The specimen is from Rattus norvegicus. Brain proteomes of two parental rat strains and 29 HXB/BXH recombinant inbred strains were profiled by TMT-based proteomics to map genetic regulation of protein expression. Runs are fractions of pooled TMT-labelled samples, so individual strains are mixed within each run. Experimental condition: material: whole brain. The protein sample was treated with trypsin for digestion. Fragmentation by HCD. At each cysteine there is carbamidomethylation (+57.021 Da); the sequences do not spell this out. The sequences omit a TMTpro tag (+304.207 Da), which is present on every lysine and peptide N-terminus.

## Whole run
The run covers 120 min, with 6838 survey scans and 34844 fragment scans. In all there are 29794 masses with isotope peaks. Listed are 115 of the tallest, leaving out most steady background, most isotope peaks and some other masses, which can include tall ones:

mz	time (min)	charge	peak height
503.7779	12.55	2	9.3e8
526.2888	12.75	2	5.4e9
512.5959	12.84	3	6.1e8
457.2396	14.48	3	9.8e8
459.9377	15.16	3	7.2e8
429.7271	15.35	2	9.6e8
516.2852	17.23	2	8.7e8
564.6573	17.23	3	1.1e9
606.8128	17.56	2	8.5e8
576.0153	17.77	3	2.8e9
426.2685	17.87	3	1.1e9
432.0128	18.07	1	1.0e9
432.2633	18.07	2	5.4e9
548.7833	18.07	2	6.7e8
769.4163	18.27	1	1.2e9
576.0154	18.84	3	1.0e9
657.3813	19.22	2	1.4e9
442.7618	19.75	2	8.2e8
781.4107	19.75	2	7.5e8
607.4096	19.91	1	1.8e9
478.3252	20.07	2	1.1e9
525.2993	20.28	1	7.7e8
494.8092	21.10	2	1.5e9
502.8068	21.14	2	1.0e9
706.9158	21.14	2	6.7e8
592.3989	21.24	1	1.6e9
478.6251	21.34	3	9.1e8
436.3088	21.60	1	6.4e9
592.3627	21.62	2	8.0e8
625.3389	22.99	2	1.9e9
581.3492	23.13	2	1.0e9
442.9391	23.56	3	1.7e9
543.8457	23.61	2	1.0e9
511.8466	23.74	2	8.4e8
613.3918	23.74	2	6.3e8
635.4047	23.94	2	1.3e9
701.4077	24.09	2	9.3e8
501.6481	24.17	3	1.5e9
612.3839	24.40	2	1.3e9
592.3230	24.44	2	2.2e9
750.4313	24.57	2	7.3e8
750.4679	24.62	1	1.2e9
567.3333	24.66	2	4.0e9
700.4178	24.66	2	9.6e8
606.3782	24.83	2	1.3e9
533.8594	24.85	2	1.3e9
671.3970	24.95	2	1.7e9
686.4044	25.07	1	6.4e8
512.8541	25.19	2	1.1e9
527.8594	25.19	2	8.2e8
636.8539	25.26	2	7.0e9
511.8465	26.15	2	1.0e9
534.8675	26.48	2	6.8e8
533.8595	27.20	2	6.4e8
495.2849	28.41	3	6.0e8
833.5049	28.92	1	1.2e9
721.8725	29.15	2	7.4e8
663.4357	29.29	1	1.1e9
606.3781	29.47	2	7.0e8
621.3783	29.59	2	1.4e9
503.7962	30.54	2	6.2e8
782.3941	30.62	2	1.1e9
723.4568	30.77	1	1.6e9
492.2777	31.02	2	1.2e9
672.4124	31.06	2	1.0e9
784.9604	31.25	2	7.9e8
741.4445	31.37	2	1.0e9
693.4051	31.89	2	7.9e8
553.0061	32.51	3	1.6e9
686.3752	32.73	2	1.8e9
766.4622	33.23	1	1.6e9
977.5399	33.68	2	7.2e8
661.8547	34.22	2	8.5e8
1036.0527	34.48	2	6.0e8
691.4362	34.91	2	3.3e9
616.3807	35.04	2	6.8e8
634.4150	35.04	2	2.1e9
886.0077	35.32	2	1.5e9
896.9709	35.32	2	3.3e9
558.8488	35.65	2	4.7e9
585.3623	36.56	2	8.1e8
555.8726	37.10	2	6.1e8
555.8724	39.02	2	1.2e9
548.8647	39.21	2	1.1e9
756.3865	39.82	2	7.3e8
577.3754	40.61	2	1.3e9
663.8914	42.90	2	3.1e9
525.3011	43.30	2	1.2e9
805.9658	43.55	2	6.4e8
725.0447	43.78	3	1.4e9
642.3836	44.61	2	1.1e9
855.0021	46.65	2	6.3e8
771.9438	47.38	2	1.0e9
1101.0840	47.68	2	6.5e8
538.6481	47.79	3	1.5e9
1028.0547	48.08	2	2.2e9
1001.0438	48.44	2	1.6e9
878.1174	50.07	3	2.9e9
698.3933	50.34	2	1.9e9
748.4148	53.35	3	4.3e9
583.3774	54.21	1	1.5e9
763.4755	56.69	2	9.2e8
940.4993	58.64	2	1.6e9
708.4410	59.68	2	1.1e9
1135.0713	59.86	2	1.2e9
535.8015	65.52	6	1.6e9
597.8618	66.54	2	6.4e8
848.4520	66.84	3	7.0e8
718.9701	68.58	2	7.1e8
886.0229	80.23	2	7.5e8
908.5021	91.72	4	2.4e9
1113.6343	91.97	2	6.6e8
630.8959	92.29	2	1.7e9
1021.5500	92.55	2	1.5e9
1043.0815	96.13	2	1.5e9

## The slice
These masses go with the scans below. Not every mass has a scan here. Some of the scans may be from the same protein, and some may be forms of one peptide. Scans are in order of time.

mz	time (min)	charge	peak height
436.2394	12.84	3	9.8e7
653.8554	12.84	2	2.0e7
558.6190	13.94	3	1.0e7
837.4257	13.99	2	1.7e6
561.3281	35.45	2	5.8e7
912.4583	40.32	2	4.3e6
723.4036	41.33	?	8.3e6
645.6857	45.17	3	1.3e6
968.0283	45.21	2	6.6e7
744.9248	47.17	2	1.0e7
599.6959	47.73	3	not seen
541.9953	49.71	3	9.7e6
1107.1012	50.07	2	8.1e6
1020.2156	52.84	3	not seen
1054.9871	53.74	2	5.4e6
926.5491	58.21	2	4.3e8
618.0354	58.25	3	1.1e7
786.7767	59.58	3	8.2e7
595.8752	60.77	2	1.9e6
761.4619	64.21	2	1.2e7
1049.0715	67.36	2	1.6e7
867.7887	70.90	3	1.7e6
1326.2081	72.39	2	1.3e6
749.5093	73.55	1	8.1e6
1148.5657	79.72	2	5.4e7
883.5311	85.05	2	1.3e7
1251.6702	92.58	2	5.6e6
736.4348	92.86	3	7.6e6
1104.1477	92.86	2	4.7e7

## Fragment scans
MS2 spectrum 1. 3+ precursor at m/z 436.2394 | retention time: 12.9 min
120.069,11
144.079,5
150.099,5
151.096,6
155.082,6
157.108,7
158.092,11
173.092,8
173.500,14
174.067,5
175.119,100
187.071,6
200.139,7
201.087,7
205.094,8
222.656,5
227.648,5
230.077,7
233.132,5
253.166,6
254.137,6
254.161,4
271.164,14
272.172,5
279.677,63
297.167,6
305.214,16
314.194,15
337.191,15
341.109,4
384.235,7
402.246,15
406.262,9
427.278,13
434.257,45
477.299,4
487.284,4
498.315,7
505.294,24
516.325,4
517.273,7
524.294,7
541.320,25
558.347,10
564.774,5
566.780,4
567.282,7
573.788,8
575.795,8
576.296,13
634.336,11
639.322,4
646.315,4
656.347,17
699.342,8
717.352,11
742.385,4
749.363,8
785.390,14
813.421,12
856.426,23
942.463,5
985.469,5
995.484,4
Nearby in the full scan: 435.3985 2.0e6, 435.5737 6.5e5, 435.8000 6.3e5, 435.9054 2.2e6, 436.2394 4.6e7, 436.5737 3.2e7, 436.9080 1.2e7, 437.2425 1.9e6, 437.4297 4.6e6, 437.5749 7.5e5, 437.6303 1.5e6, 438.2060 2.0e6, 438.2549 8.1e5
Peak assignments: {"y1-H2O": 157.108, "y1-NH3": 158.092, "AE-CO internal": 173.092, "y1": 175.119, "AE internal": 201.087, "y3++": 222.656, "DN internal": 230.077, "y4-NH3++": 271.164, "y4++": 279.677, "tag ion": 305.214, "y2-NH3": 314.194, "y5++": 337.191, "NLR internal": 384.235, "a1": 406.262, "y3-NH3": 427.278, "b1": 434.257, "a2": 477.299, "b2-H2O": 487.284, "b2": 505.294, "y4-NH3": 541.320, "y4": 558.347, "b3": 634.336, "y5-NH3": 656.347, "b4": 749.363, "y6-NH3": 785.390, "y7-NH3": 856.426}
Possible peptides:
1. EAEDNLRR: 99%
Source protein: Asparagine--tRNA ligase, cytoplasmic (Nars1, F1LPV0)

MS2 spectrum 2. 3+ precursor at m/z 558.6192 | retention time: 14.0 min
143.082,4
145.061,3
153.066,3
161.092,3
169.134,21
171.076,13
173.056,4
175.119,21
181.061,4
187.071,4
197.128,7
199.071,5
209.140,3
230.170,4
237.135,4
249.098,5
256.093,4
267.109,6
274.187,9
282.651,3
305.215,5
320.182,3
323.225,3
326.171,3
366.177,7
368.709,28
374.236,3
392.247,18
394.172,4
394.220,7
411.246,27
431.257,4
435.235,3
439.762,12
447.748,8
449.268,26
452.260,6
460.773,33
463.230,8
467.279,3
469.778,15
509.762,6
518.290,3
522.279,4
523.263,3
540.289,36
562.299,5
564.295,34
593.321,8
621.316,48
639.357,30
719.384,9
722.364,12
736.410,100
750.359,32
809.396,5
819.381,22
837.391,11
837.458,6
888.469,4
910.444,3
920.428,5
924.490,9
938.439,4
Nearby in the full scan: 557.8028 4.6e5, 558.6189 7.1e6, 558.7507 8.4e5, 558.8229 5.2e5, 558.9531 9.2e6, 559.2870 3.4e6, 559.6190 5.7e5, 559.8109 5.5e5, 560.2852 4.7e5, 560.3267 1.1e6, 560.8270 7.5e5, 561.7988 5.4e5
Peak assignments: {"GD-CO internal": 145.061, "PV-CO internal": 169.134, "GD internal": 173.056, "y1": 175.119, "GE internal": 187.071, "PV internal": 197.128, "HV-CO internal": 209.140, "HV internal": 237.135, "EH-H2O internal": 249.098, "EH internal": 267.109, "y2": 274.187, "tag ion": 305.215, "y5++": 320.182, "PVE internal": 326.171, "VEH internal": 366.177, "y6++": 368.709, "b1": 392.247, "y3-NH3": 394.220, "y3": 411.246, "b2-H2O": 431.257, "b2": 449.268, "PVEH internal": 463.230, "y4-H2O": 522.279, "y4-NH3": 523.263, "y4": 540.289, "PVEHV internal": 562.299, "b3": 564.295, "a4": 593.321, "b4": 621.316, "y5": 639.357, "y6-NH3": 719.384, "a5": 722.364, "y6": 736.410, "b5": 750.359, "a6": 809.396, "b6-H2O": 819.381, "b6": 837.391, "y7": 837.458, "a7": 910.444, "b7-H2O": 920.428, "y8": 924.490, "b7": 938.439}
Possible peptides:
1. SGDGESTPVEHVR: 99%
Source protein: Cytoplasmic FMR1-interacting protein (Cyfip1, A0ABK0LKV3)

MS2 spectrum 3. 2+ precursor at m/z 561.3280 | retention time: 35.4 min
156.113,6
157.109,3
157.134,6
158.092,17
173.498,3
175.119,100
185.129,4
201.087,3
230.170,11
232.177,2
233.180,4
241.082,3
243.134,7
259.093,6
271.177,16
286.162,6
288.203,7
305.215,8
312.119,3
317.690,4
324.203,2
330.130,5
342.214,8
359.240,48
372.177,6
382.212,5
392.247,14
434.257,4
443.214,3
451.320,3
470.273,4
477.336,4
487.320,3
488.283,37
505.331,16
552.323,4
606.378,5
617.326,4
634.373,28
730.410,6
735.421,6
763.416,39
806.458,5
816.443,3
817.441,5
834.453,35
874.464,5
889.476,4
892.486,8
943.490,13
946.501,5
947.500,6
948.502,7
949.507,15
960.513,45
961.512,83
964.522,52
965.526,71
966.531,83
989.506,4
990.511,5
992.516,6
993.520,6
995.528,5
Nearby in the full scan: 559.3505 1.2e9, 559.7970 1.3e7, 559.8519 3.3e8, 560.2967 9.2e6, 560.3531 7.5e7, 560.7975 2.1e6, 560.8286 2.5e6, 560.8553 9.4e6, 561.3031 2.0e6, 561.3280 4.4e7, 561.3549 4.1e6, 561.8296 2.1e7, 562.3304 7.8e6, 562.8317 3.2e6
Peak assignments: {"y1-H2O": 157.109, "AL-CO internal": 157.134, "y1-NH3": 158.092, "y1": 175.119, "AL internal": 185.129, "EA internal": 201.087, "EE-H2O internal": 241.082, "LE internal": 243.134, "EE internal": 259.093, "y2-NH3": 271.177, "y2": 288.203, "tag ion": 305.215, "EEA-H2O internal": 312.119, "EEA internal": 330.130, "y3-NH3": 342.214, "y3": 359.240, "LEE internal": 372.177, "b1": 392.247, "LEEA internal": 443.214, "y4-H2O": 470.273, "a2": 477.336, "b2-H2O": 487.320, "y4": 488.283, "b2": 505.331, "p-H2O++": 552.323, "a3": 606.378, "y5": 617.326, "b3": 634.373, "y6": 730.410, "a4": 735.421, "b4": 763.416, "a5": 806.458, "b5-H2O": 816.443, "b5": 834.453}
Possible peptides:
1. SLEEALR: 50%
2. SLEEAIR: 50%
Source protein: Zinc finger protein 143 (Znf143, Q5XIU2) (or a close relative)

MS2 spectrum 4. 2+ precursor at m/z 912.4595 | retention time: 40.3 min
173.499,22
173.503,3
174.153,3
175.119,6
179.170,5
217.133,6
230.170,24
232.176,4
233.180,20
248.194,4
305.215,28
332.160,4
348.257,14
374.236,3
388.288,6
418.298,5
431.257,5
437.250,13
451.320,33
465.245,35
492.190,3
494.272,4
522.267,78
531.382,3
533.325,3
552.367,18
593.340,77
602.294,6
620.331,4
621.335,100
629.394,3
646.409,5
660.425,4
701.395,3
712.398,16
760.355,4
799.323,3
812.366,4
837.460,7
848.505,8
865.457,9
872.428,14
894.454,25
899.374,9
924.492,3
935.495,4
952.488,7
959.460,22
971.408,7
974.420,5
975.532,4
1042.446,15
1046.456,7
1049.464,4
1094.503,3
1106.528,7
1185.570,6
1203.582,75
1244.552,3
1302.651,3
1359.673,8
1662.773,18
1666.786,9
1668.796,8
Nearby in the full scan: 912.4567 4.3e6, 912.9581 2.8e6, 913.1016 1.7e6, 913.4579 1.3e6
Peak assignments: {"tag ion": 305.215, "PFS internal": 332.160, "a1": 437.250, "y1": 451.320, "b1": 465.245, "PFSC internal": 492.190, "a2": 494.272, "b2": 522.267, "y2": 552.367, "a3": 593.340, "y7++": 602.294, "b3": 621.335, "y3": 712.398, "a5": 837.460, "b5": 865.457, "y4": 872.428, "a6": 924.492, "b6": 952.488, "y5": 959.460, "b7-H2O": 1094.503, "y6": 1106.528, "y7-H2O": 1185.570, "y7": 1203.582, "y8": 1302.651, "y9": 1359.673}
Possible peptides:
1. CGVPFSCCTK: 99%
Source protein: Tetraspanin-5 (Tspan5, Q68VK5)

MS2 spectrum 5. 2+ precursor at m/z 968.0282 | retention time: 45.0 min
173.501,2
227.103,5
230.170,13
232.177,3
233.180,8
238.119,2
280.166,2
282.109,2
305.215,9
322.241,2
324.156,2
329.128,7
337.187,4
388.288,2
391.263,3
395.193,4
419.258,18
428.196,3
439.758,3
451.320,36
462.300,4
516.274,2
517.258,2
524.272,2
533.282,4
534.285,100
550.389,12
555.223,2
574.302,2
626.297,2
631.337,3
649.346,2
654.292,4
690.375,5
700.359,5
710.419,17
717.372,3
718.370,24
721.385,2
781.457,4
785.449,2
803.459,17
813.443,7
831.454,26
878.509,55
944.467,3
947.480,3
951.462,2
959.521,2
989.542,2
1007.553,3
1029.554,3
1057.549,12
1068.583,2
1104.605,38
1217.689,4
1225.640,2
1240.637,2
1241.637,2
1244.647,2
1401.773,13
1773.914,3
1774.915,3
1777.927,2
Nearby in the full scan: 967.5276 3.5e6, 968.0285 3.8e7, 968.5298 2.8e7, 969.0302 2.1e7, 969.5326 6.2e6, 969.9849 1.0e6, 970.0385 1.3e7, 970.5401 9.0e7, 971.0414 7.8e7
Peak assignments: {"PE internal": 227.103, "tag ion": 305.215, "PEP internal": 324.156, "PAC internal": 329.128, "a1": 391.263, "PEPA internal": 395.193, "b1": 419.258, "PACV internal": 428.196, "y1": 451.320, "b2-H2O": 516.274, "b2-NH3": 517.258, "PSLPE internal": 524.272, "b2": 534.285, "y2": 550.389, "PEPAC internal": 555.223, "b3": 631.337, "PEPACV internal": 654.292, "a4": 690.375, "b4-H2O": 700.359, "y3": 710.419, "b4": 718.370, "y4": 781.457, "a5": 803.459, "b5-H2O": 813.443, "b5": 831.454, "y5": 878.509, "p-NH3++": 959.521, "y6-H2O": 989.542, "y6": 1007.553, "a7": 1029.554, "b7": 1057.549, "y7": 1104.605, "y8": 1217.689, "b9": 1225.640, "y10": 1401.773}
Possible peptides:
1. NDPSLPEPACVK: 99%
Source protein: Asparagine--tRNA ligase, cytoplasmic (Nars1, F1LPV0)

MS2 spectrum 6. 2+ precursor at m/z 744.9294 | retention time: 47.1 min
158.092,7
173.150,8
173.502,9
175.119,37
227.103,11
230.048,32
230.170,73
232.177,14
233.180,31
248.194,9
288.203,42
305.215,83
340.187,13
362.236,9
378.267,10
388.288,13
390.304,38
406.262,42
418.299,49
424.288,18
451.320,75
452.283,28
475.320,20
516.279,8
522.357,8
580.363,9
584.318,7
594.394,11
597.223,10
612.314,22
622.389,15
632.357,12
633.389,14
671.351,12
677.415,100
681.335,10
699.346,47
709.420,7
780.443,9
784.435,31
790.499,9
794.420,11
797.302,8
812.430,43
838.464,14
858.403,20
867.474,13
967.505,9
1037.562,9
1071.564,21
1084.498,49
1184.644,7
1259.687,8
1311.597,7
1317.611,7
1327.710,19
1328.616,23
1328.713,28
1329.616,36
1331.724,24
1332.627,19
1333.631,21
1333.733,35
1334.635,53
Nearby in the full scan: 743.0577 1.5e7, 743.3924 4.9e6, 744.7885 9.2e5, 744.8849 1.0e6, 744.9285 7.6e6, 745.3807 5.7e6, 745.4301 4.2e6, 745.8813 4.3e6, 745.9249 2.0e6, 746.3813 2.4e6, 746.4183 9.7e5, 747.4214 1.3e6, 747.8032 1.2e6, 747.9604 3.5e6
Peak assignments: {"tag ion": 305.215, "LPE internal": 340.187, "a1": 424.288, "y1": 451.320, "b1": 452.283, "y2": 580.363, "a2": 584.318, "b2": 612.314, "a3": 671.351, "y3": 677.415, "b3-H2O": 681.335, "b3": 699.346, "a4": 784.435, "y4": 790.499, "b4-H2O": 794.420, "b4": 812.430, "y6": 1037.562}
Possible peptides:
1. FCSLPEK: 85%
2. IGFMNNGK: 10%

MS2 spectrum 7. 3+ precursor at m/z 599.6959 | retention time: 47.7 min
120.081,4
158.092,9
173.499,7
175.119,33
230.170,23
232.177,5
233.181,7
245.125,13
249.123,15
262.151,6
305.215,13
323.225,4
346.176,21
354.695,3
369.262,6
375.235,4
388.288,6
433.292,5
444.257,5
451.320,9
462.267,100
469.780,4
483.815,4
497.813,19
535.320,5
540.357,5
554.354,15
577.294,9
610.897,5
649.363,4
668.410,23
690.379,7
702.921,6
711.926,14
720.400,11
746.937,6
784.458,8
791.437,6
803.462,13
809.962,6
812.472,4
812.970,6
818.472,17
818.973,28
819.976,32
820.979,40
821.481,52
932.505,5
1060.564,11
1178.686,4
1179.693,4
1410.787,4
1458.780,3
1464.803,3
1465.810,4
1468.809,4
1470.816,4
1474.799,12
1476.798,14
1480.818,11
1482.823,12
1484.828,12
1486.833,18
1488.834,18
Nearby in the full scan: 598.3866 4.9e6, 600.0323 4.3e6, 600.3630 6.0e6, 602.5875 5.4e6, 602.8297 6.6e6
Peak assignments: {"y1-NH3": 158.092, "y1": 175.119, "y2-NH3": 245.125, "y2": 262.151, "tag ion": 305.215, "b1++": 369.262, "y3": 375.235, "b2++": 433.292, "y4-H2O": 444.257, "y4": 462.267, "b3++": 497.813, "b4++": 554.354, "y5": 577.294, "b5++": 610.897, "b6++": 668.410, "y6": 690.379, "b7-H2O++": 702.921, "b7++": 711.926, "y7": 803.462, "y8": 932.505, "y9": 1060.564}
Possible peptides:
1. KQELIDSISR: 99%
Source protein: Protein Shroom2 (Shroom2, Q7TP36)

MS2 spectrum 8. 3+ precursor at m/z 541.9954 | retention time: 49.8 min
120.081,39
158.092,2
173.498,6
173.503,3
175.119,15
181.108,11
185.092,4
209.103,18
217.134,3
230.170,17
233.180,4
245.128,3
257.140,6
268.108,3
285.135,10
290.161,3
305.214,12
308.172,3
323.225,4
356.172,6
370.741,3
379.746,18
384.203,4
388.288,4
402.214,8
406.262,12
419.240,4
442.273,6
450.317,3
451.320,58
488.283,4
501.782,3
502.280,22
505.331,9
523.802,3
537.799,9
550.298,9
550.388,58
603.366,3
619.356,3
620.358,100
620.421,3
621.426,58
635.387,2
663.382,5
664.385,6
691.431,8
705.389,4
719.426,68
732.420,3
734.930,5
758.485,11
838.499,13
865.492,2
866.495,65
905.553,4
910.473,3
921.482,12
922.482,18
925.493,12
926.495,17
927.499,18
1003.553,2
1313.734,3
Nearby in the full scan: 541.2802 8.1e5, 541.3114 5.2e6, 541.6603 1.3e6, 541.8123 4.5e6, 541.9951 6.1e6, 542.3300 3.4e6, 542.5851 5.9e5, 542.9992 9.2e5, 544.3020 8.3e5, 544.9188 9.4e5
Peak assignments: {"immonium F": 120.081, "HA-CO internal": 181.108, "HA internal": 209.103, "FH-CO internal": 257.140, "FH internal": 285.135, "tag ion": 305.214, "HAV internal": 308.172, "FHA internal": 356.172, "y4++": 379.746, "VFH internal": 384.203, "b1": 406.262, "y1": 451.320, "b6++": 502.280, "b2": 505.331, "b7++": 537.799, "y2": 550.388, "b3": 620.358, "y3": 621.426, "a4": 691.431, "b4": 719.426, "y4": 758.485, "a5": 838.499, "b5": 866.495, "y5": 905.553, "b6": 1003.553}
Possible peptides:
1. TVDVFHAVK: 99%
Source protein: protein-tyrosine-phosphatase (Ptprm, A0A0G2K8V0)

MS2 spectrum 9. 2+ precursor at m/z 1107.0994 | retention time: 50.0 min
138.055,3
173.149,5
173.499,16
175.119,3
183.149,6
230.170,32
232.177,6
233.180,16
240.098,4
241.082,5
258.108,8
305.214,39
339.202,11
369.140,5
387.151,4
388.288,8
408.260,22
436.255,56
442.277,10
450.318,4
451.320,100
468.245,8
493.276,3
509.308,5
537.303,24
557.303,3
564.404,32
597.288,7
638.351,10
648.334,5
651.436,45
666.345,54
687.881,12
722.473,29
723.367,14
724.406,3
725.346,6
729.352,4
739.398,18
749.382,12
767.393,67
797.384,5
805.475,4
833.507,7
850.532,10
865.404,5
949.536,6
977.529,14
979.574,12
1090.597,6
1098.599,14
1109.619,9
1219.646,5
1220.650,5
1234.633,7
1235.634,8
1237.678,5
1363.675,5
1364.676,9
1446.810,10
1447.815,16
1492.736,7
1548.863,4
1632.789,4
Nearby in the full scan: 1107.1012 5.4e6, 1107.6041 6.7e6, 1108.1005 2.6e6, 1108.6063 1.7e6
Peak assignments: {"QE-H2O internal": 240.098, "QE internal": 258.108, "tag ion": 305.214, "PIQ internal": 339.202, "QEE-H2O internal": 369.140, "QEE internal": 387.151, "a1": 408.260, "b1": 436.255, "y1": 451.320, "PIQE internal": 468.245, "a2": 509.308, "b2": 537.303, "y2": 564.404, "PIQEE internal": 597.288, "a3": 638.351, "b3-H2O": 648.334, "y3": 651.436, "b3": 666.345, "y4": 722.473, "PIQEEQ internal": 725.346, "a4": 739.398, "b4-H2O": 749.382, "b4": 767.393, "y5-NH3": 833.507, "y5": 850.532, "a6": 949.536, "b6": 977.529, "y6": 979.574, "y7-H2O": 1090.597, "p-NH3++": 1098.599, "y8-NH3": 1219.646, "y8-NH3 isotope": 1220.650, "b8": 1234.633, "b8 isotope": 1235.634, "b9": 1363.675, "y10": 1446.810, "y10 isotope": 1447.815, "b12-NH3": 1632.789}
Possible peptides:
1. MTETPIQEEQASIK: 99%
Source protein: RAN binding protein 10 (Ranbp10, D3Z7Z5)

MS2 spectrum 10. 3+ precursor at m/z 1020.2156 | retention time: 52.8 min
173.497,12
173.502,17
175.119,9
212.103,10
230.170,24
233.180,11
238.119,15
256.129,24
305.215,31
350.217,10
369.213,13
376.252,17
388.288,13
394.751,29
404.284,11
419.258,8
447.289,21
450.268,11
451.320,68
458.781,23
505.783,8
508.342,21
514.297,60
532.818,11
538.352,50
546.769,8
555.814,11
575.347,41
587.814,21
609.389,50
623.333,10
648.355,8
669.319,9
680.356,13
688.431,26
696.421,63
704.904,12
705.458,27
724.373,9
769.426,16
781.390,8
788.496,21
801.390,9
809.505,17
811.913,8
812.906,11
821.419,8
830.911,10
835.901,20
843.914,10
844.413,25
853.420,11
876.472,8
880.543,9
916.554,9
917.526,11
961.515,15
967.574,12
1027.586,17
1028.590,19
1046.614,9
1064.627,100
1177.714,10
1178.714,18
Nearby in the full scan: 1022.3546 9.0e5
Peak assignments: {"PSA-H2O internal": 238.119, "PSA internal": 256.129, "tag ion": 305.215, "LPSA internal": 369.213, "b1": 376.252, "b2": 447.289, "y1": 451.320, "y8++": 532.818, "y2": 538.352, "b3": 575.347, "y3": 609.389, "b4": 688.431, "y4": 696.421, "y5": 809.505, "y6": 880.543, "y7": 967.574, "b7-CH4SO": 1027.586, "b7-CH4SO isotope": 1028.590, "y8-H2O": 1046.614, "y8": 1064.627, "y9": 1177.714}
Possible peptides:
1. AAQLM(ox)QQM(ox)ANSNGSILPSALSASK: 90%
Source protein: BAR/IMD domain-containing adapter protein 2 (Baiap2, Q6GMN2)

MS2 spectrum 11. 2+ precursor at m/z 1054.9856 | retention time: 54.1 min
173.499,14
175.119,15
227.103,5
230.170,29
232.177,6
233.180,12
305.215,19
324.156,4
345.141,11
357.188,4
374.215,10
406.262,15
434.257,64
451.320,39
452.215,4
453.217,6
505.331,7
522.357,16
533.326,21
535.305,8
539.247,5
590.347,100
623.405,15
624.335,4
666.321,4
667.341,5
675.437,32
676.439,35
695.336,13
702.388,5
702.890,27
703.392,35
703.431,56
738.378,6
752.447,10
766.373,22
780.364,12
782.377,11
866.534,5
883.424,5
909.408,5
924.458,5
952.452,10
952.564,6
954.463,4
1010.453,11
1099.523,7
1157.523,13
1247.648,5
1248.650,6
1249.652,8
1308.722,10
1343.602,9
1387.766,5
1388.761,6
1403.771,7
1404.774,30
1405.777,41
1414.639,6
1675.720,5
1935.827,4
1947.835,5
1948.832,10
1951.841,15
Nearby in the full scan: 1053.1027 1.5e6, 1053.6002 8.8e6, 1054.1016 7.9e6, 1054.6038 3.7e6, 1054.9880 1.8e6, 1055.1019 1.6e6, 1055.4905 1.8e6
Peak assignments: {"y1": 175.119, "tag ion": 305.215, "TEN internal": 345.141, "y3-NH3": 357.188, "y3": 374.215, "a1": 406.262, "b1": 434.257, "b2": 535.305, "y5": 666.321, "a3": 667.341, "b3": 695.336, "a4": 738.378, "b4": 766.373, "y6": 780.364, "y7": 909.408, "a5": 924.458, "b5": 952.452, "y8": 1010.453, "b6": 1099.523, "y9": 1157.523, "y10": 1343.602, "y11": 1414.639, "y13": 1675.720}
Possible peptides:
1. ETCAWFTENYEQAR: 99%
Source protein: GDP-L-fucose synthase (Gfus, G3V762)

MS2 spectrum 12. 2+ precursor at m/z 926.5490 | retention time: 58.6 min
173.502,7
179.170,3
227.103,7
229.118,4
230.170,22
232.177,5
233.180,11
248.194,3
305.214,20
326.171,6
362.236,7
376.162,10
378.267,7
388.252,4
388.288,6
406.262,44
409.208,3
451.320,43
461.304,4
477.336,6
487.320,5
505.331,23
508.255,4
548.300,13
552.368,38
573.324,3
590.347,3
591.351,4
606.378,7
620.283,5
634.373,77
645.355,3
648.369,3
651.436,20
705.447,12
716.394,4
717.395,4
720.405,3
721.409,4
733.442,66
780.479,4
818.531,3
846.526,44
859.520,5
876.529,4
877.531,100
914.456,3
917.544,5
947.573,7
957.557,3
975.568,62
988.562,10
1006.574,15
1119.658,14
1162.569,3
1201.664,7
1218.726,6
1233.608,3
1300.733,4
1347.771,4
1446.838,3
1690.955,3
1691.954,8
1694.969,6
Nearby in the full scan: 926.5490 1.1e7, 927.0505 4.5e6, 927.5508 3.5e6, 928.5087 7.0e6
Peak assignments: {"EP internal": 227.103, "VE internal": 229.118, "tag ion": 305.214, "PEV internal": 326.171, "a1": 378.267, "b1": 406.262, "y1": 451.320, "a2": 477.336, "b2-H2O": 487.320, "b2": 505.331, "y2": 552.368, "a3": 606.378, "b3": 634.373, "y3": 651.436, "a4": 705.447, "b4": 733.442, "y4": 780.479, "a5": 818.531, "b5": 846.526, "y5-H2O": 859.520, "y5": 877.531, "p-H2O++": 917.544, "a6": 947.573, "b6-H2O": 957.557, "b6": 975.568, "y6-H2O": 988.562, "y6": 1006.574, "y7": 1119.658, "b8": 1201.664, "y8": 1218.726, "b9": 1300.733, "y9": 1347.771, "y10": 1446.838}
Possible peptides:
1. TVEVLEPEVTK: 99%
Source protein: Cytoplasmic FMR1-interacting protein (Cyfip1, A0ABK0LKV3)

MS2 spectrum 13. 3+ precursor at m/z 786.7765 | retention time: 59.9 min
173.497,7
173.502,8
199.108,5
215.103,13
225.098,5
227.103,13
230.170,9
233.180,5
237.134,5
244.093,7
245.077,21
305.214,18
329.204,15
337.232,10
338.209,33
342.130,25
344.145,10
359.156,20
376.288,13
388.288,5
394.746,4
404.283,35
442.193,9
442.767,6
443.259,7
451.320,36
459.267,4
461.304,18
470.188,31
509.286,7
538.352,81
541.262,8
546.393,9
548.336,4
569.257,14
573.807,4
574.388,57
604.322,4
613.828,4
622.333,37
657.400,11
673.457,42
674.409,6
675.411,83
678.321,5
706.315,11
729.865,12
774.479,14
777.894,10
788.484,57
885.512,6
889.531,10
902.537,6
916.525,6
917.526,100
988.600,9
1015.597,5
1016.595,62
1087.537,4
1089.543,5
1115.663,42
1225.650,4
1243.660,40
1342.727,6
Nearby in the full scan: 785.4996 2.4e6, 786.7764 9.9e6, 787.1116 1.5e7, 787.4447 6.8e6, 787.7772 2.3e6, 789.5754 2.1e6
Peak assignments: {"PE-CO internal": 199.108, "VD internal": 215.103, "HS internal": 225.098, "PE internal": 227.103, "VH internal": 237.134, "DQ internal": 244.093, "DE internal": 245.077, "tag ion": 305.214, "y3-H2O++": 329.204, "y3++": 338.209, "PED internal": 342.130, "VDE internal": 344.145, "a1": 376.288, "b1": 404.283, "y5-H2O++": 442.767, "y5-NH3++": 443.259, "y1": 451.320, "b2": 461.304, "PEDQ internal": 470.188, "y6++": 509.286, "y2": 538.352, "a3": 546.393, "PEDQV internal": 569.257, "y7++": 573.807, "b3": 574.388, "y8++": 622.333, "y3-H2O": 657.400, "b4": 673.457, "y3": 675.411, "PEDQVH internal": 706.315, "y4": 774.479, "b5": 788.484, "y5-NH3": 885.512, "a6": 889.531, "y5": 902.537, "b6": 917.526, "a7": 988.600, "b7": 1016.595, "b8": 1115.663, "y8-H2O": 1225.650, "y8": 1243.660, "y9": 1342.727}
Possible peptides:
1. VGLVDEVVPEDQVHSK: 99%
Source protein: Enoyl-CoA delta isomerase 1, mitochondrial (Eci1, P23965)

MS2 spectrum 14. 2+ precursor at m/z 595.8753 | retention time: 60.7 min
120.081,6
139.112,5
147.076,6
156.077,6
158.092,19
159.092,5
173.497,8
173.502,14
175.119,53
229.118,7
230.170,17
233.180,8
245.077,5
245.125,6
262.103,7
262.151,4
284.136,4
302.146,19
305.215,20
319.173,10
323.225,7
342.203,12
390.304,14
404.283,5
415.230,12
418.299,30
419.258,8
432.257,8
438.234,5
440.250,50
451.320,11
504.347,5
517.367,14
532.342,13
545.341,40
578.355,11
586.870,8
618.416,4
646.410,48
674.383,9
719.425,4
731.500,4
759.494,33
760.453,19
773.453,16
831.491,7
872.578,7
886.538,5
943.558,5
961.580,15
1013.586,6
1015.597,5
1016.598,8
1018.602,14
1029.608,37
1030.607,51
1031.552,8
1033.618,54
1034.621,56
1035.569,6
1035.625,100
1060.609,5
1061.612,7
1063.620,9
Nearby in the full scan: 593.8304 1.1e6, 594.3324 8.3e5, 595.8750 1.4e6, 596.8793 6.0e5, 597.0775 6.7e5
Peak assignments: {"y1-NH3": 158.092, "y1": 175.119, "y2-NH3": 245.125, "y2": 262.151, "y3-NH3": 302.146, "tag ion": 305.215, "y3": 319.173, "VEI internal": 342.203, "a1": 390.304, "y4-NH3": 415.230, "b1": 418.299, "y4": 432.257, "b2": 517.367, "y5": 545.341, "p-H2O++": 586.870, "a3": 618.416, "b3": 646.410, "y6": 674.383, "a4": 731.500, "b4": 759.494, "y7": 773.453, "b5": 872.578}
Possible peptides:
1. LVEIIGSR: 99%
Source protein: Ethylmalonyl-CoA decarboxylase (Echdc1, Q6AYG5)

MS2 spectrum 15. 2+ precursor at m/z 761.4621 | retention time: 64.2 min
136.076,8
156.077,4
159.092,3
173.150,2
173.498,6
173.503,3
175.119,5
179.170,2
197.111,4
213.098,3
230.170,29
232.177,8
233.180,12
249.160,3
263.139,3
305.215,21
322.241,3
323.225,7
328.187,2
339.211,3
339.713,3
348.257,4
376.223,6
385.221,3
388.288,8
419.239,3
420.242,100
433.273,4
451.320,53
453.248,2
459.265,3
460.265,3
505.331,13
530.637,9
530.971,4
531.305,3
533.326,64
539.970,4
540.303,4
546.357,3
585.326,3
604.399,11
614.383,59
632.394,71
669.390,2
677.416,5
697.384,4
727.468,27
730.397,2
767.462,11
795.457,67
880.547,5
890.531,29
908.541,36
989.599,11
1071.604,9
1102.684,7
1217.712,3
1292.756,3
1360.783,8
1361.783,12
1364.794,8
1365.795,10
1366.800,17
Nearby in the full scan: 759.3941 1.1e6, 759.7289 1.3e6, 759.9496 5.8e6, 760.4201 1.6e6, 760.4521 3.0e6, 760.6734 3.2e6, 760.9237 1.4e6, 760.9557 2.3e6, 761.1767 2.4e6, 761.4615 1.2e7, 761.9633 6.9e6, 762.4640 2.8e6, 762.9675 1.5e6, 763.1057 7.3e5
Peak assignments: no assignments
Possible peptides: unidentified

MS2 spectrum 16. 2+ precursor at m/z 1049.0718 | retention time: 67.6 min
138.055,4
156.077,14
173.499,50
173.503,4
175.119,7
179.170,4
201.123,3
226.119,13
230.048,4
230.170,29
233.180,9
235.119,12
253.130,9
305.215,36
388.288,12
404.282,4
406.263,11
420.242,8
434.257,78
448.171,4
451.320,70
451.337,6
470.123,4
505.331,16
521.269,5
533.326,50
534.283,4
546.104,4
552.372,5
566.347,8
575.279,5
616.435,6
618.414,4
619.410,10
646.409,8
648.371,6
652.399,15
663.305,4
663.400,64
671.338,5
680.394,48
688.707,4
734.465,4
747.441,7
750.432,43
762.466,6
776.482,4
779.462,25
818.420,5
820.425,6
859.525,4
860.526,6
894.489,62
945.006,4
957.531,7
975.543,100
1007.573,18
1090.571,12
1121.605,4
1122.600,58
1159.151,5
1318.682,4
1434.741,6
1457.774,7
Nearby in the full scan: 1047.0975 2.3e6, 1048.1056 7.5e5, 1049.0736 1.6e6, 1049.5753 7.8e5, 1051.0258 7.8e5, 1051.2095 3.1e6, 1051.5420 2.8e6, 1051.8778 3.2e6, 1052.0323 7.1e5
Peak assignments: {"PQ internal": 226.119, "tag ion": 305.215, "a1": 406.263, "b1": 434.257, "y1": 451.320, "a2": 505.331, "b2": 533.326, "y2": 566.347, "a3": 652.399, "y3": 663.400, "b3": 680.394, "y4": 750.432, "b4": 779.462, "b5": 894.489, "y6-H2O": 957.531, "y6": 975.543, "b6": 1007.573, "y7": 1090.571, "b7": 1122.600, "y9": 1318.682, "b10": 1434.741}
Possible peptides:
1. EVFVDIDPQSPDK: 99%
Source protein: Protein arginine methyltransferase NDUFAF7, mitochondrial (Ndufaf7, Q5XI79)

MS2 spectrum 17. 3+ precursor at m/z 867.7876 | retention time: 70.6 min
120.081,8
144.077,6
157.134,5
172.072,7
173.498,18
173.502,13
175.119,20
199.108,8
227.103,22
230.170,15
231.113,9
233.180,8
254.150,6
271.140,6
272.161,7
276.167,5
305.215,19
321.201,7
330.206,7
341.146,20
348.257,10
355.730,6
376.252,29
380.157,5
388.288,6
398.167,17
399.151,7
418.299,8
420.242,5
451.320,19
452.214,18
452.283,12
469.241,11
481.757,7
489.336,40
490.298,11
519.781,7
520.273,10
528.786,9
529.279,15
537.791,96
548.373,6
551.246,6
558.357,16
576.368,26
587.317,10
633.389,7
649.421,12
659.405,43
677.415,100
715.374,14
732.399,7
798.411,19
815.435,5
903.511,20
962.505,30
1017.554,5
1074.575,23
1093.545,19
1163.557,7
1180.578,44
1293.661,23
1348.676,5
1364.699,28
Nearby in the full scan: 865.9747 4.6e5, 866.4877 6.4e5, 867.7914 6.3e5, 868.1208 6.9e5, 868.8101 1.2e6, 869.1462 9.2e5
Peak assignments: {"immonium F": 120.081, "y1": 175.119, "ALS-H2O internal": 254.150, "NGV internal": 271.140, "ALS internal": 272.161, "y2": 276.167, "tag ion": 305.215, "PEN internal": 341.146, "a1": 348.257, "b1": 376.252, "PENG internal": 398.167, "b2": 489.336, "y4": 490.298, "a3": 548.373, "b3-H2O": 558.357, "b3": 576.368, "y5-NH3": 587.317, "a4": 649.421, "b4-H2O": 659.405, "b4": 677.415, "y6-NH3": 715.374, "y6": 732.399, "b6": 903.511, "b7": 1017.554, "b8": 1074.575, "y9-CH4SO": 1093.545, "y10-CH4SO": 1180.578, "y11-CH4SO": 1293.661, "y12-CH4SO": 1364.699}
Possible peptides:
1. ALSTPENGVALSM(ox)FMQNTLTR: 55%
2. ALSTPENGVALSMFM(ox)QNTLTR: 35%
Source protein: Ethylmalonyl-CoA decarboxylase (Echdc1, Q6AYG5)

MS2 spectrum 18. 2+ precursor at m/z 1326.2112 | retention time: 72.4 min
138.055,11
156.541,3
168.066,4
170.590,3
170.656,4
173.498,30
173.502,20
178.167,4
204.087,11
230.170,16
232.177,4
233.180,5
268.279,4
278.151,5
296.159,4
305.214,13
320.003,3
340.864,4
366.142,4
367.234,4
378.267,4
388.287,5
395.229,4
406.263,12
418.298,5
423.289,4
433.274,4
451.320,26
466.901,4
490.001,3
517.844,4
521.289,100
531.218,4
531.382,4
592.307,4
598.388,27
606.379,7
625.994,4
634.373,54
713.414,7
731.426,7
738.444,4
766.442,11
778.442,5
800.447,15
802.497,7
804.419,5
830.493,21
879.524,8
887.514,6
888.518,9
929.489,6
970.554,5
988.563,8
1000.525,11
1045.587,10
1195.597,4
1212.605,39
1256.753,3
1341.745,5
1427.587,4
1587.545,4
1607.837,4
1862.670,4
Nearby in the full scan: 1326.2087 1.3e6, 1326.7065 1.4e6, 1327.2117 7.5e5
Peak assignments: {"PPT-H2O internal": 278.151, "PPT internal": 296.159, "tag ion": 305.214, "LPVG internal": 367.234, "a1": 378.267, "PPTV internal": 395.229, "b1": 406.263, "y1": 451.320, "b2": 521.289, "y2": 598.388, "a3": 606.379, "b3": 634.373, "y3": 713.414, "b4": 731.426, "y4": 800.447, "a5": 802.497, "b5": 830.493, "b6": 887.514, "y5": 929.489, "b7-H2O": 970.554, "b7": 988.563, "y6": 1000.525, "b8": 1045.587, "y8": 1212.605}
Possible peptides:
1. TDLPVGTGPPTVPDAESDFK: 99%
Source protein: Uncharacterized protein RGD1310509_predicted (Ccp110, A6I8I5)

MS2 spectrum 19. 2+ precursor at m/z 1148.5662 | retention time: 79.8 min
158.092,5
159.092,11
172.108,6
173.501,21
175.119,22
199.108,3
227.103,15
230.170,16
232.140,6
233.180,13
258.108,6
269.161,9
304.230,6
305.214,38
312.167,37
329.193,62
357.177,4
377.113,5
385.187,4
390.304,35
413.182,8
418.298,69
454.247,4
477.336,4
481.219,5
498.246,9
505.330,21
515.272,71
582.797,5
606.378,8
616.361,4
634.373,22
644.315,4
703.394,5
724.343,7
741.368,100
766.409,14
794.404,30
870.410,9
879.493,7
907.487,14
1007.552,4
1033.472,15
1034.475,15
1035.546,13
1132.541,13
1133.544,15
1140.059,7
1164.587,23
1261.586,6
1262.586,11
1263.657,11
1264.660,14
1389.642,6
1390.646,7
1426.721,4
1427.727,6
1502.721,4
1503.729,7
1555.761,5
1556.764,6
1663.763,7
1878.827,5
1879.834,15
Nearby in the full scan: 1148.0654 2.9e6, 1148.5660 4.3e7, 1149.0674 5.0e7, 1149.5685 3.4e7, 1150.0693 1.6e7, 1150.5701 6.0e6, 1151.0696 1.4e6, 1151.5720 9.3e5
Peak assignments: {"y1-NH3": 158.092, "immonium W": 159.092, "y1": 175.119, "EP-CO internal": 199.108, "EP internal": 227.103, "y2": 232.140, "QE internal": 258.108, "tag ion": 305.214, "y3-NH3": 312.167, "y3": 329.193, "QEV internal": 357.177, "SEC internal": 377.113, "a1": 390.304, "PEW internal": 413.182, "b1": 418.298, "a2": 477.336, "y4-NH3": 498.246, "b2": 505.330, "y4": 515.272, "a3": 606.378, "b3-H2O": 616.361, "b3": 634.373, "y5": 644.315, "y6-NH3": 724.343, "y6": 741.368, "a4": 766.409, "b4": 794.404, "y7": 870.410, "a5": 879.493, "b5": 907.487, "a6": 1007.552, "y8": 1033.472, "y8 isotope": 1034.475, "b6": 1035.546, "y9": 1132.541, "y9 isotope": 1133.544, "p-NH3++": 1140.059, "b7": 1164.587, "y10": 1261.586, "b8": 1263.657, "b8 isotope": 1264.660, "y11": 1389.642, "y11 isotope": 1390.646, "b9": 1426.721, "b9 isotope": 1427.727, "y12": 1502.721, "y12 isotope": 1503.729, "b10": 1555.761, "b10 isotope": 1556.764, "y15": 1878.827}
Possible peptides:
1. LSECLQEVYEPEWPGR: 99%
Source protein: Myc box-dependent-interacting protein 1 (Bin1, O08839)

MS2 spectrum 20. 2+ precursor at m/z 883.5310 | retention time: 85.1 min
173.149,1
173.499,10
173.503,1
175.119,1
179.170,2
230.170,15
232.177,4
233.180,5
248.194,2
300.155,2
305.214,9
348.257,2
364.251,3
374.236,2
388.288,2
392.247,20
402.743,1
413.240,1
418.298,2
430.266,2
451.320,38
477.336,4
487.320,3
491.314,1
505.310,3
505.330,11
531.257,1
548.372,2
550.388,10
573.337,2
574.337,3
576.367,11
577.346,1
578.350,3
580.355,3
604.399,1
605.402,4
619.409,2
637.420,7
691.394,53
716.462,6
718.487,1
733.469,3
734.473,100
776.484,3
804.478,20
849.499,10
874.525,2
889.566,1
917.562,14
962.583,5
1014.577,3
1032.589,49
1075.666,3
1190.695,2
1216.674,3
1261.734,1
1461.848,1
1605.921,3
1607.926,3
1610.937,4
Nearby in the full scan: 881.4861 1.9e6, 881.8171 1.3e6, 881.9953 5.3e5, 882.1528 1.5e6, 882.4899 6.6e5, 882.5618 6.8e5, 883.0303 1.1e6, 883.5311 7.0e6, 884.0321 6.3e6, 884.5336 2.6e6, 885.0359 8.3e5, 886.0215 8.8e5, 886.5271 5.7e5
Peak assignments: {"LAD internal": 300.155, "tag ion": 305.214, "a1": 364.251, "b1": 392.247, "LADI internal": 413.240, "y1": 451.320, "a2": 477.336, "b2-H2O": 487.320, "b2": 505.330, "a3": 548.372, "y2": 550.388, "b3": 576.367, "y3-H2O": 619.409, "y3": 637.420, "b4": 691.394, "y4-H2O": 716.462, "y4": 734.473, "a5": 776.484, "b5": 804.478, "y5": 849.499, "p-H2O++": 874.525, "a6": 889.566, "b6": 917.562, "y6": 962.583, "b7-H2O": 1014.577, "b7": 1032.589, "y7": 1075.666, "y8": 1190.695, "b9": 1216.674, "y9": 1261.734}
Possible peptides:
1. SLADILDPSVK: 99%
Source protein: Protein Shroom2 (Shroom2, Q7TP36)

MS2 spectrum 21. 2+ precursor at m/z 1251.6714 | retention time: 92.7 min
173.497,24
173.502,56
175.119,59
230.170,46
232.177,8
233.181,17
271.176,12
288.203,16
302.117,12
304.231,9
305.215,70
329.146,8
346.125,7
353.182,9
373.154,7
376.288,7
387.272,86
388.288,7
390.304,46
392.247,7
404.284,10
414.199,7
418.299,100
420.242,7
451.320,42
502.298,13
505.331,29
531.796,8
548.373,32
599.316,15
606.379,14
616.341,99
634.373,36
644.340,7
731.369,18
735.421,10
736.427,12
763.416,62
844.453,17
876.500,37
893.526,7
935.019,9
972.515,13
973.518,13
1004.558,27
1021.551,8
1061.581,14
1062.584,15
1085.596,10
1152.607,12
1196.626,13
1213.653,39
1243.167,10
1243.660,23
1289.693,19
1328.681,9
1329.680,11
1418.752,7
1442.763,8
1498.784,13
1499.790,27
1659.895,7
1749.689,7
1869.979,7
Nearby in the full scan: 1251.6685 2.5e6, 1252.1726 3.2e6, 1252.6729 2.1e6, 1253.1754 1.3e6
Peak assignments: {"y1": 175.119, "y2-NH3": 271.176, "y2": 288.203, "tag ion": 305.215, "NDV internal": 329.146, "SEE internal": 346.125, "y3": 387.272, "a1": 390.304, "QGLD internal": 414.199, "b1": 418.299, "y4": 502.298, "b2": 505.331, "y5-NH3": 599.316, "a3": 606.379, "y5": 616.341, "b3": 634.373, "y6": 731.369, "a4": 735.421, "b4": 763.416, "y7": 844.453, "b5": 876.500, "y8": 972.515, "y8 isotope": 973.518, "b6": 1004.558, "b7": 1061.581, "b7 isotope": 1062.584, "y9": 1085.596, "y10-NH3": 1196.626, "y10": 1213.653, "p-NH3++": 1243.167, "p-NH3++ isotope": 1243.660, "b9": 1289.693, "y11": 1328.681, "y11 isotope": 1329.680, "y13": 1498.784, "b14-NH3": 1869.979}
Possible peptides:
1. LSEELQGLDQLQLDNDVLR: 99%
Source protein: Upstream stimulatory factor 1 (Usf1, Q5HZX6)

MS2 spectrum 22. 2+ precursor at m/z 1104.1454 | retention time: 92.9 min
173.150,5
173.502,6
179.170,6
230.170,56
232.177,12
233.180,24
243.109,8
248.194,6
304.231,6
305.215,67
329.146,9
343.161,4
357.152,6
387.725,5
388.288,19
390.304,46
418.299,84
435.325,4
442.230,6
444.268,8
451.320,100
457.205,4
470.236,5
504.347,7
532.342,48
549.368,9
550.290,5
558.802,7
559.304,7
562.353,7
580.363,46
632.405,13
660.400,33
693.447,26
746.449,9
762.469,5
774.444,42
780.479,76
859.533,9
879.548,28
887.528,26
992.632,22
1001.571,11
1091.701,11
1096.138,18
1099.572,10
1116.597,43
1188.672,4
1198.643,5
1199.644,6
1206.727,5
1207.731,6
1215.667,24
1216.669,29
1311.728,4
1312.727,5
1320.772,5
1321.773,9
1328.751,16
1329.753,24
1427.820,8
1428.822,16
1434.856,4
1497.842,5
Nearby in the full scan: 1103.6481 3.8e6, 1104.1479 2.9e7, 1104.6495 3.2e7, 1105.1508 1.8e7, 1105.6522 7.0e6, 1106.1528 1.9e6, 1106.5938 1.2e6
Peak assignments: {"NQ internal": 243.109, "tag ion": 305.215, "NDV internal": 329.146, "LND internal": 343.161, "NQN internal": 357.152, "a1": 390.304, "b1": 418.299, "LNDV internal": 442.230, "y1": 451.320, "NLND internal": 457.205, "NQNL internal": 470.236, "a2": 504.347, "b2": 532.342, "y2-H2O": 562.353, "y2": 580.363, "a3": 632.405, "b3": 660.400, "y3": 693.447, "a4": 746.449, "y4-H2O": 762.469, "b4": 774.444, "y4": 780.479, "a5": 859.533, "y5": 879.548, "b5": 887.528, "y6": 992.632, "b6": 1001.571, "y7": 1091.701, "b7-NH3": 1099.572, "b7": 1116.597, "b8-NH3": 1198.643, "b8-NH3 isotope": 1199.644, "y8": 1206.727, "y8 isotope": 1207.731, "b8": 1215.667, "b8 isotope": 1216.669, "b9-NH3": 1311.728, "b9-NH3 isotope": 1312.727, "y9": 1320.772, "b9": 1328.751, "b9 isotope": 1329.753, "b10": 1427.820}
Possible peptides:
1. LNQNLNDVLVSLEK: 99%
Source protein: Myc box-dependent-interacting protein 1 (Bin1, O08839)

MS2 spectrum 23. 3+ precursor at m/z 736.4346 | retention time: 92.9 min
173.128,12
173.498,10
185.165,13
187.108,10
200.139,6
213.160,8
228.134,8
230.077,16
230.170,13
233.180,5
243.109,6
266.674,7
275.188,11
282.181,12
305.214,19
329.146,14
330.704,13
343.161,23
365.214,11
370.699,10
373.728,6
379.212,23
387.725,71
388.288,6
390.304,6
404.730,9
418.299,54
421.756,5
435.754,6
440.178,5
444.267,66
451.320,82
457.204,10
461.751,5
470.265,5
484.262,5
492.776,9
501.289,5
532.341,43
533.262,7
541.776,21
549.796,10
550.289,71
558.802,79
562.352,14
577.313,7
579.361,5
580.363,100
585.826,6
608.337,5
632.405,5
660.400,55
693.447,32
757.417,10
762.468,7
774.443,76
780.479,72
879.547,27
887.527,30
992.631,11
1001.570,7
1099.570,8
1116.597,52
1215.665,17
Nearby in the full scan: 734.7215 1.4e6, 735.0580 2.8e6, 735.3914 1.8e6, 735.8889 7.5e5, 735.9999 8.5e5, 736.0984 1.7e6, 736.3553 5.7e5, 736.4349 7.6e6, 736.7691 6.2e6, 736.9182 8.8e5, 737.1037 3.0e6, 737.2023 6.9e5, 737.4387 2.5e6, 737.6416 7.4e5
Same neutral mass as scan 22, in a different charge state and at about the same time. Recurring here: scan 22's b7, b8, y1, y2, y3, y4, y5 and y6.
Peak assignments: {"VL-CO internal": 185.165, "VS internal": 187.108, "NL-CO internal": 200.139, "VL internal": 213.160, "NL internal": 228.134, "ND internal": 230.077, "NQ internal": 243.109, "tag ion": 305.214, "NDV internal": 329.146, "LND internal": 343.161, "a1": 390.304, "b1": 418.299, "y1": 451.320, "NLND internal": 457.204, "b2": 532.341, "y2-H2O": 562.352, "y2": 580.363, "a3": 632.405, "b3": 660.400, "y3": 693.447, "b4-NH3": 757.417, "y4-H2O": 762.468, "b4": 774.443, "y4": 780.479, "y5": 879.547, "b5": 887.527, "y6": 992.631, "b6": 1001.570, "b7-NH3": 1099.570, "b7": 1116.597, "b8": 1215.665}
Possible peptides:
1. LNQNLNDVLVSLEK: 99%
Source protein: Myc box-dependent-interacting protein 1 (Bin1, O08839)

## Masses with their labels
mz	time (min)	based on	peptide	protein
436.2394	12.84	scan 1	EAEDNLRR	Nars1
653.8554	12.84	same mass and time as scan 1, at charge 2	EAEDNLRR	Nars1
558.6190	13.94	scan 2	SGDGESTPVEHVR	Cyfip1
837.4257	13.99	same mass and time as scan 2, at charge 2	SGDGESTPVEHVR	Cyfip1
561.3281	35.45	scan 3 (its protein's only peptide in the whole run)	SLEEALR (I or L uncertain)	Znf143 (or a close relative) (rests on one peptide)
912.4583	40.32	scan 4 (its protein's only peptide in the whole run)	CGVPFSCCTK	Tspan5 (rests on one peptide)
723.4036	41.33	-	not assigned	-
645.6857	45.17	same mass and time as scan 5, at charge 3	NDPSLPEPACVK	Nars1
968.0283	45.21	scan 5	NDPSLPEPACVK	Nars1
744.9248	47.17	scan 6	FCSLPEK	-
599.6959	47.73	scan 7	KQELIDSISR	Shroom2
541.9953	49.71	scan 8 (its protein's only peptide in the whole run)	TVDVFHAVK	Ptprm (rests on one peptide)
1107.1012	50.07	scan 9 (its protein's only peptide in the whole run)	MTETPIQEEQASIK	Ranbp10 (rests on one peptide)
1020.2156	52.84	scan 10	AAQLM(ox)QQM(ox)ANSNGSILPSALSASK	Baiap2
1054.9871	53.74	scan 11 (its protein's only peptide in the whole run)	ETCAWFTENYEQAR	Gfus (rests on one peptide)
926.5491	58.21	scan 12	TVEVLEPEVTK	Cyfip1
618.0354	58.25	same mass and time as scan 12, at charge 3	TVEVLEPEVTK	Cyfip1
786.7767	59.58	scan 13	VGLVDEVVPEDQVHSK	Eci1
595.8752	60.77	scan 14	LVEIIGSR	Echdc1
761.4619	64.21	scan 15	not assigned	-
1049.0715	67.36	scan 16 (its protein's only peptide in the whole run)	EVFVDIDPQSPDK	Ndufaf7 (rests on one peptide)
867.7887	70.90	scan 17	ALSTPENGVALSM(ox)FMQNTLTR (site uncertain)	Echdc1
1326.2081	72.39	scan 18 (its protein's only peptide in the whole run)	TDLPVGTGPPTVPDAESDFK	Ccp110 (rests on one peptide)
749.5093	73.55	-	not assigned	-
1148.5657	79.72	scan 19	LSECLQEVYEPEWPGR	Bin1
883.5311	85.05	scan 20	SLADILDPSVK	Shroom2
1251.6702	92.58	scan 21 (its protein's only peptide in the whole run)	LSEELQGLDQLQLDNDVLR	Usf1 (rests on one peptide)
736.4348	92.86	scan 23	LNQNLNDVLVSLEK	Bin1
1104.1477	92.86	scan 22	LNQNLNDVLVSLEK	Bin1

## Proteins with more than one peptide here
- Scans 1 and 5: 2 peptides of Asparagine--tRNA ligase, cytoplasmic (Nars1, F1LPV0). These scans cover residues 95-102 and 116-127 of its 559 residues.
- Scans 2 and 12: 2 peptides of Cytoplasmic FMR1-interacting protein (Cyfip1, A0ABK0LKV3). These scans cover residues 118-128 and 1235-1247 of its 1260 residues.
- Scans 7 and 20: 2 peptides of Protein Shroom2 (Shroom2, Q7TP36). These scans cover residues 1104-1114 and 1244-1253 of its 1423 residues.
- Scans 14 and 17: 2 peptides of Ethylmalonyl-CoA decarboxylase (Echdc1, Q6AYG5). These scans cover residues 114-134 and 191-198 of its 299 residues.
- Scans 19, 22 and 23: 2 peptides of Myc box-dependent-interacting protein 1 (Bin1, O08839). These scans cover residues 82-97 and 259-272 of its 588 residues.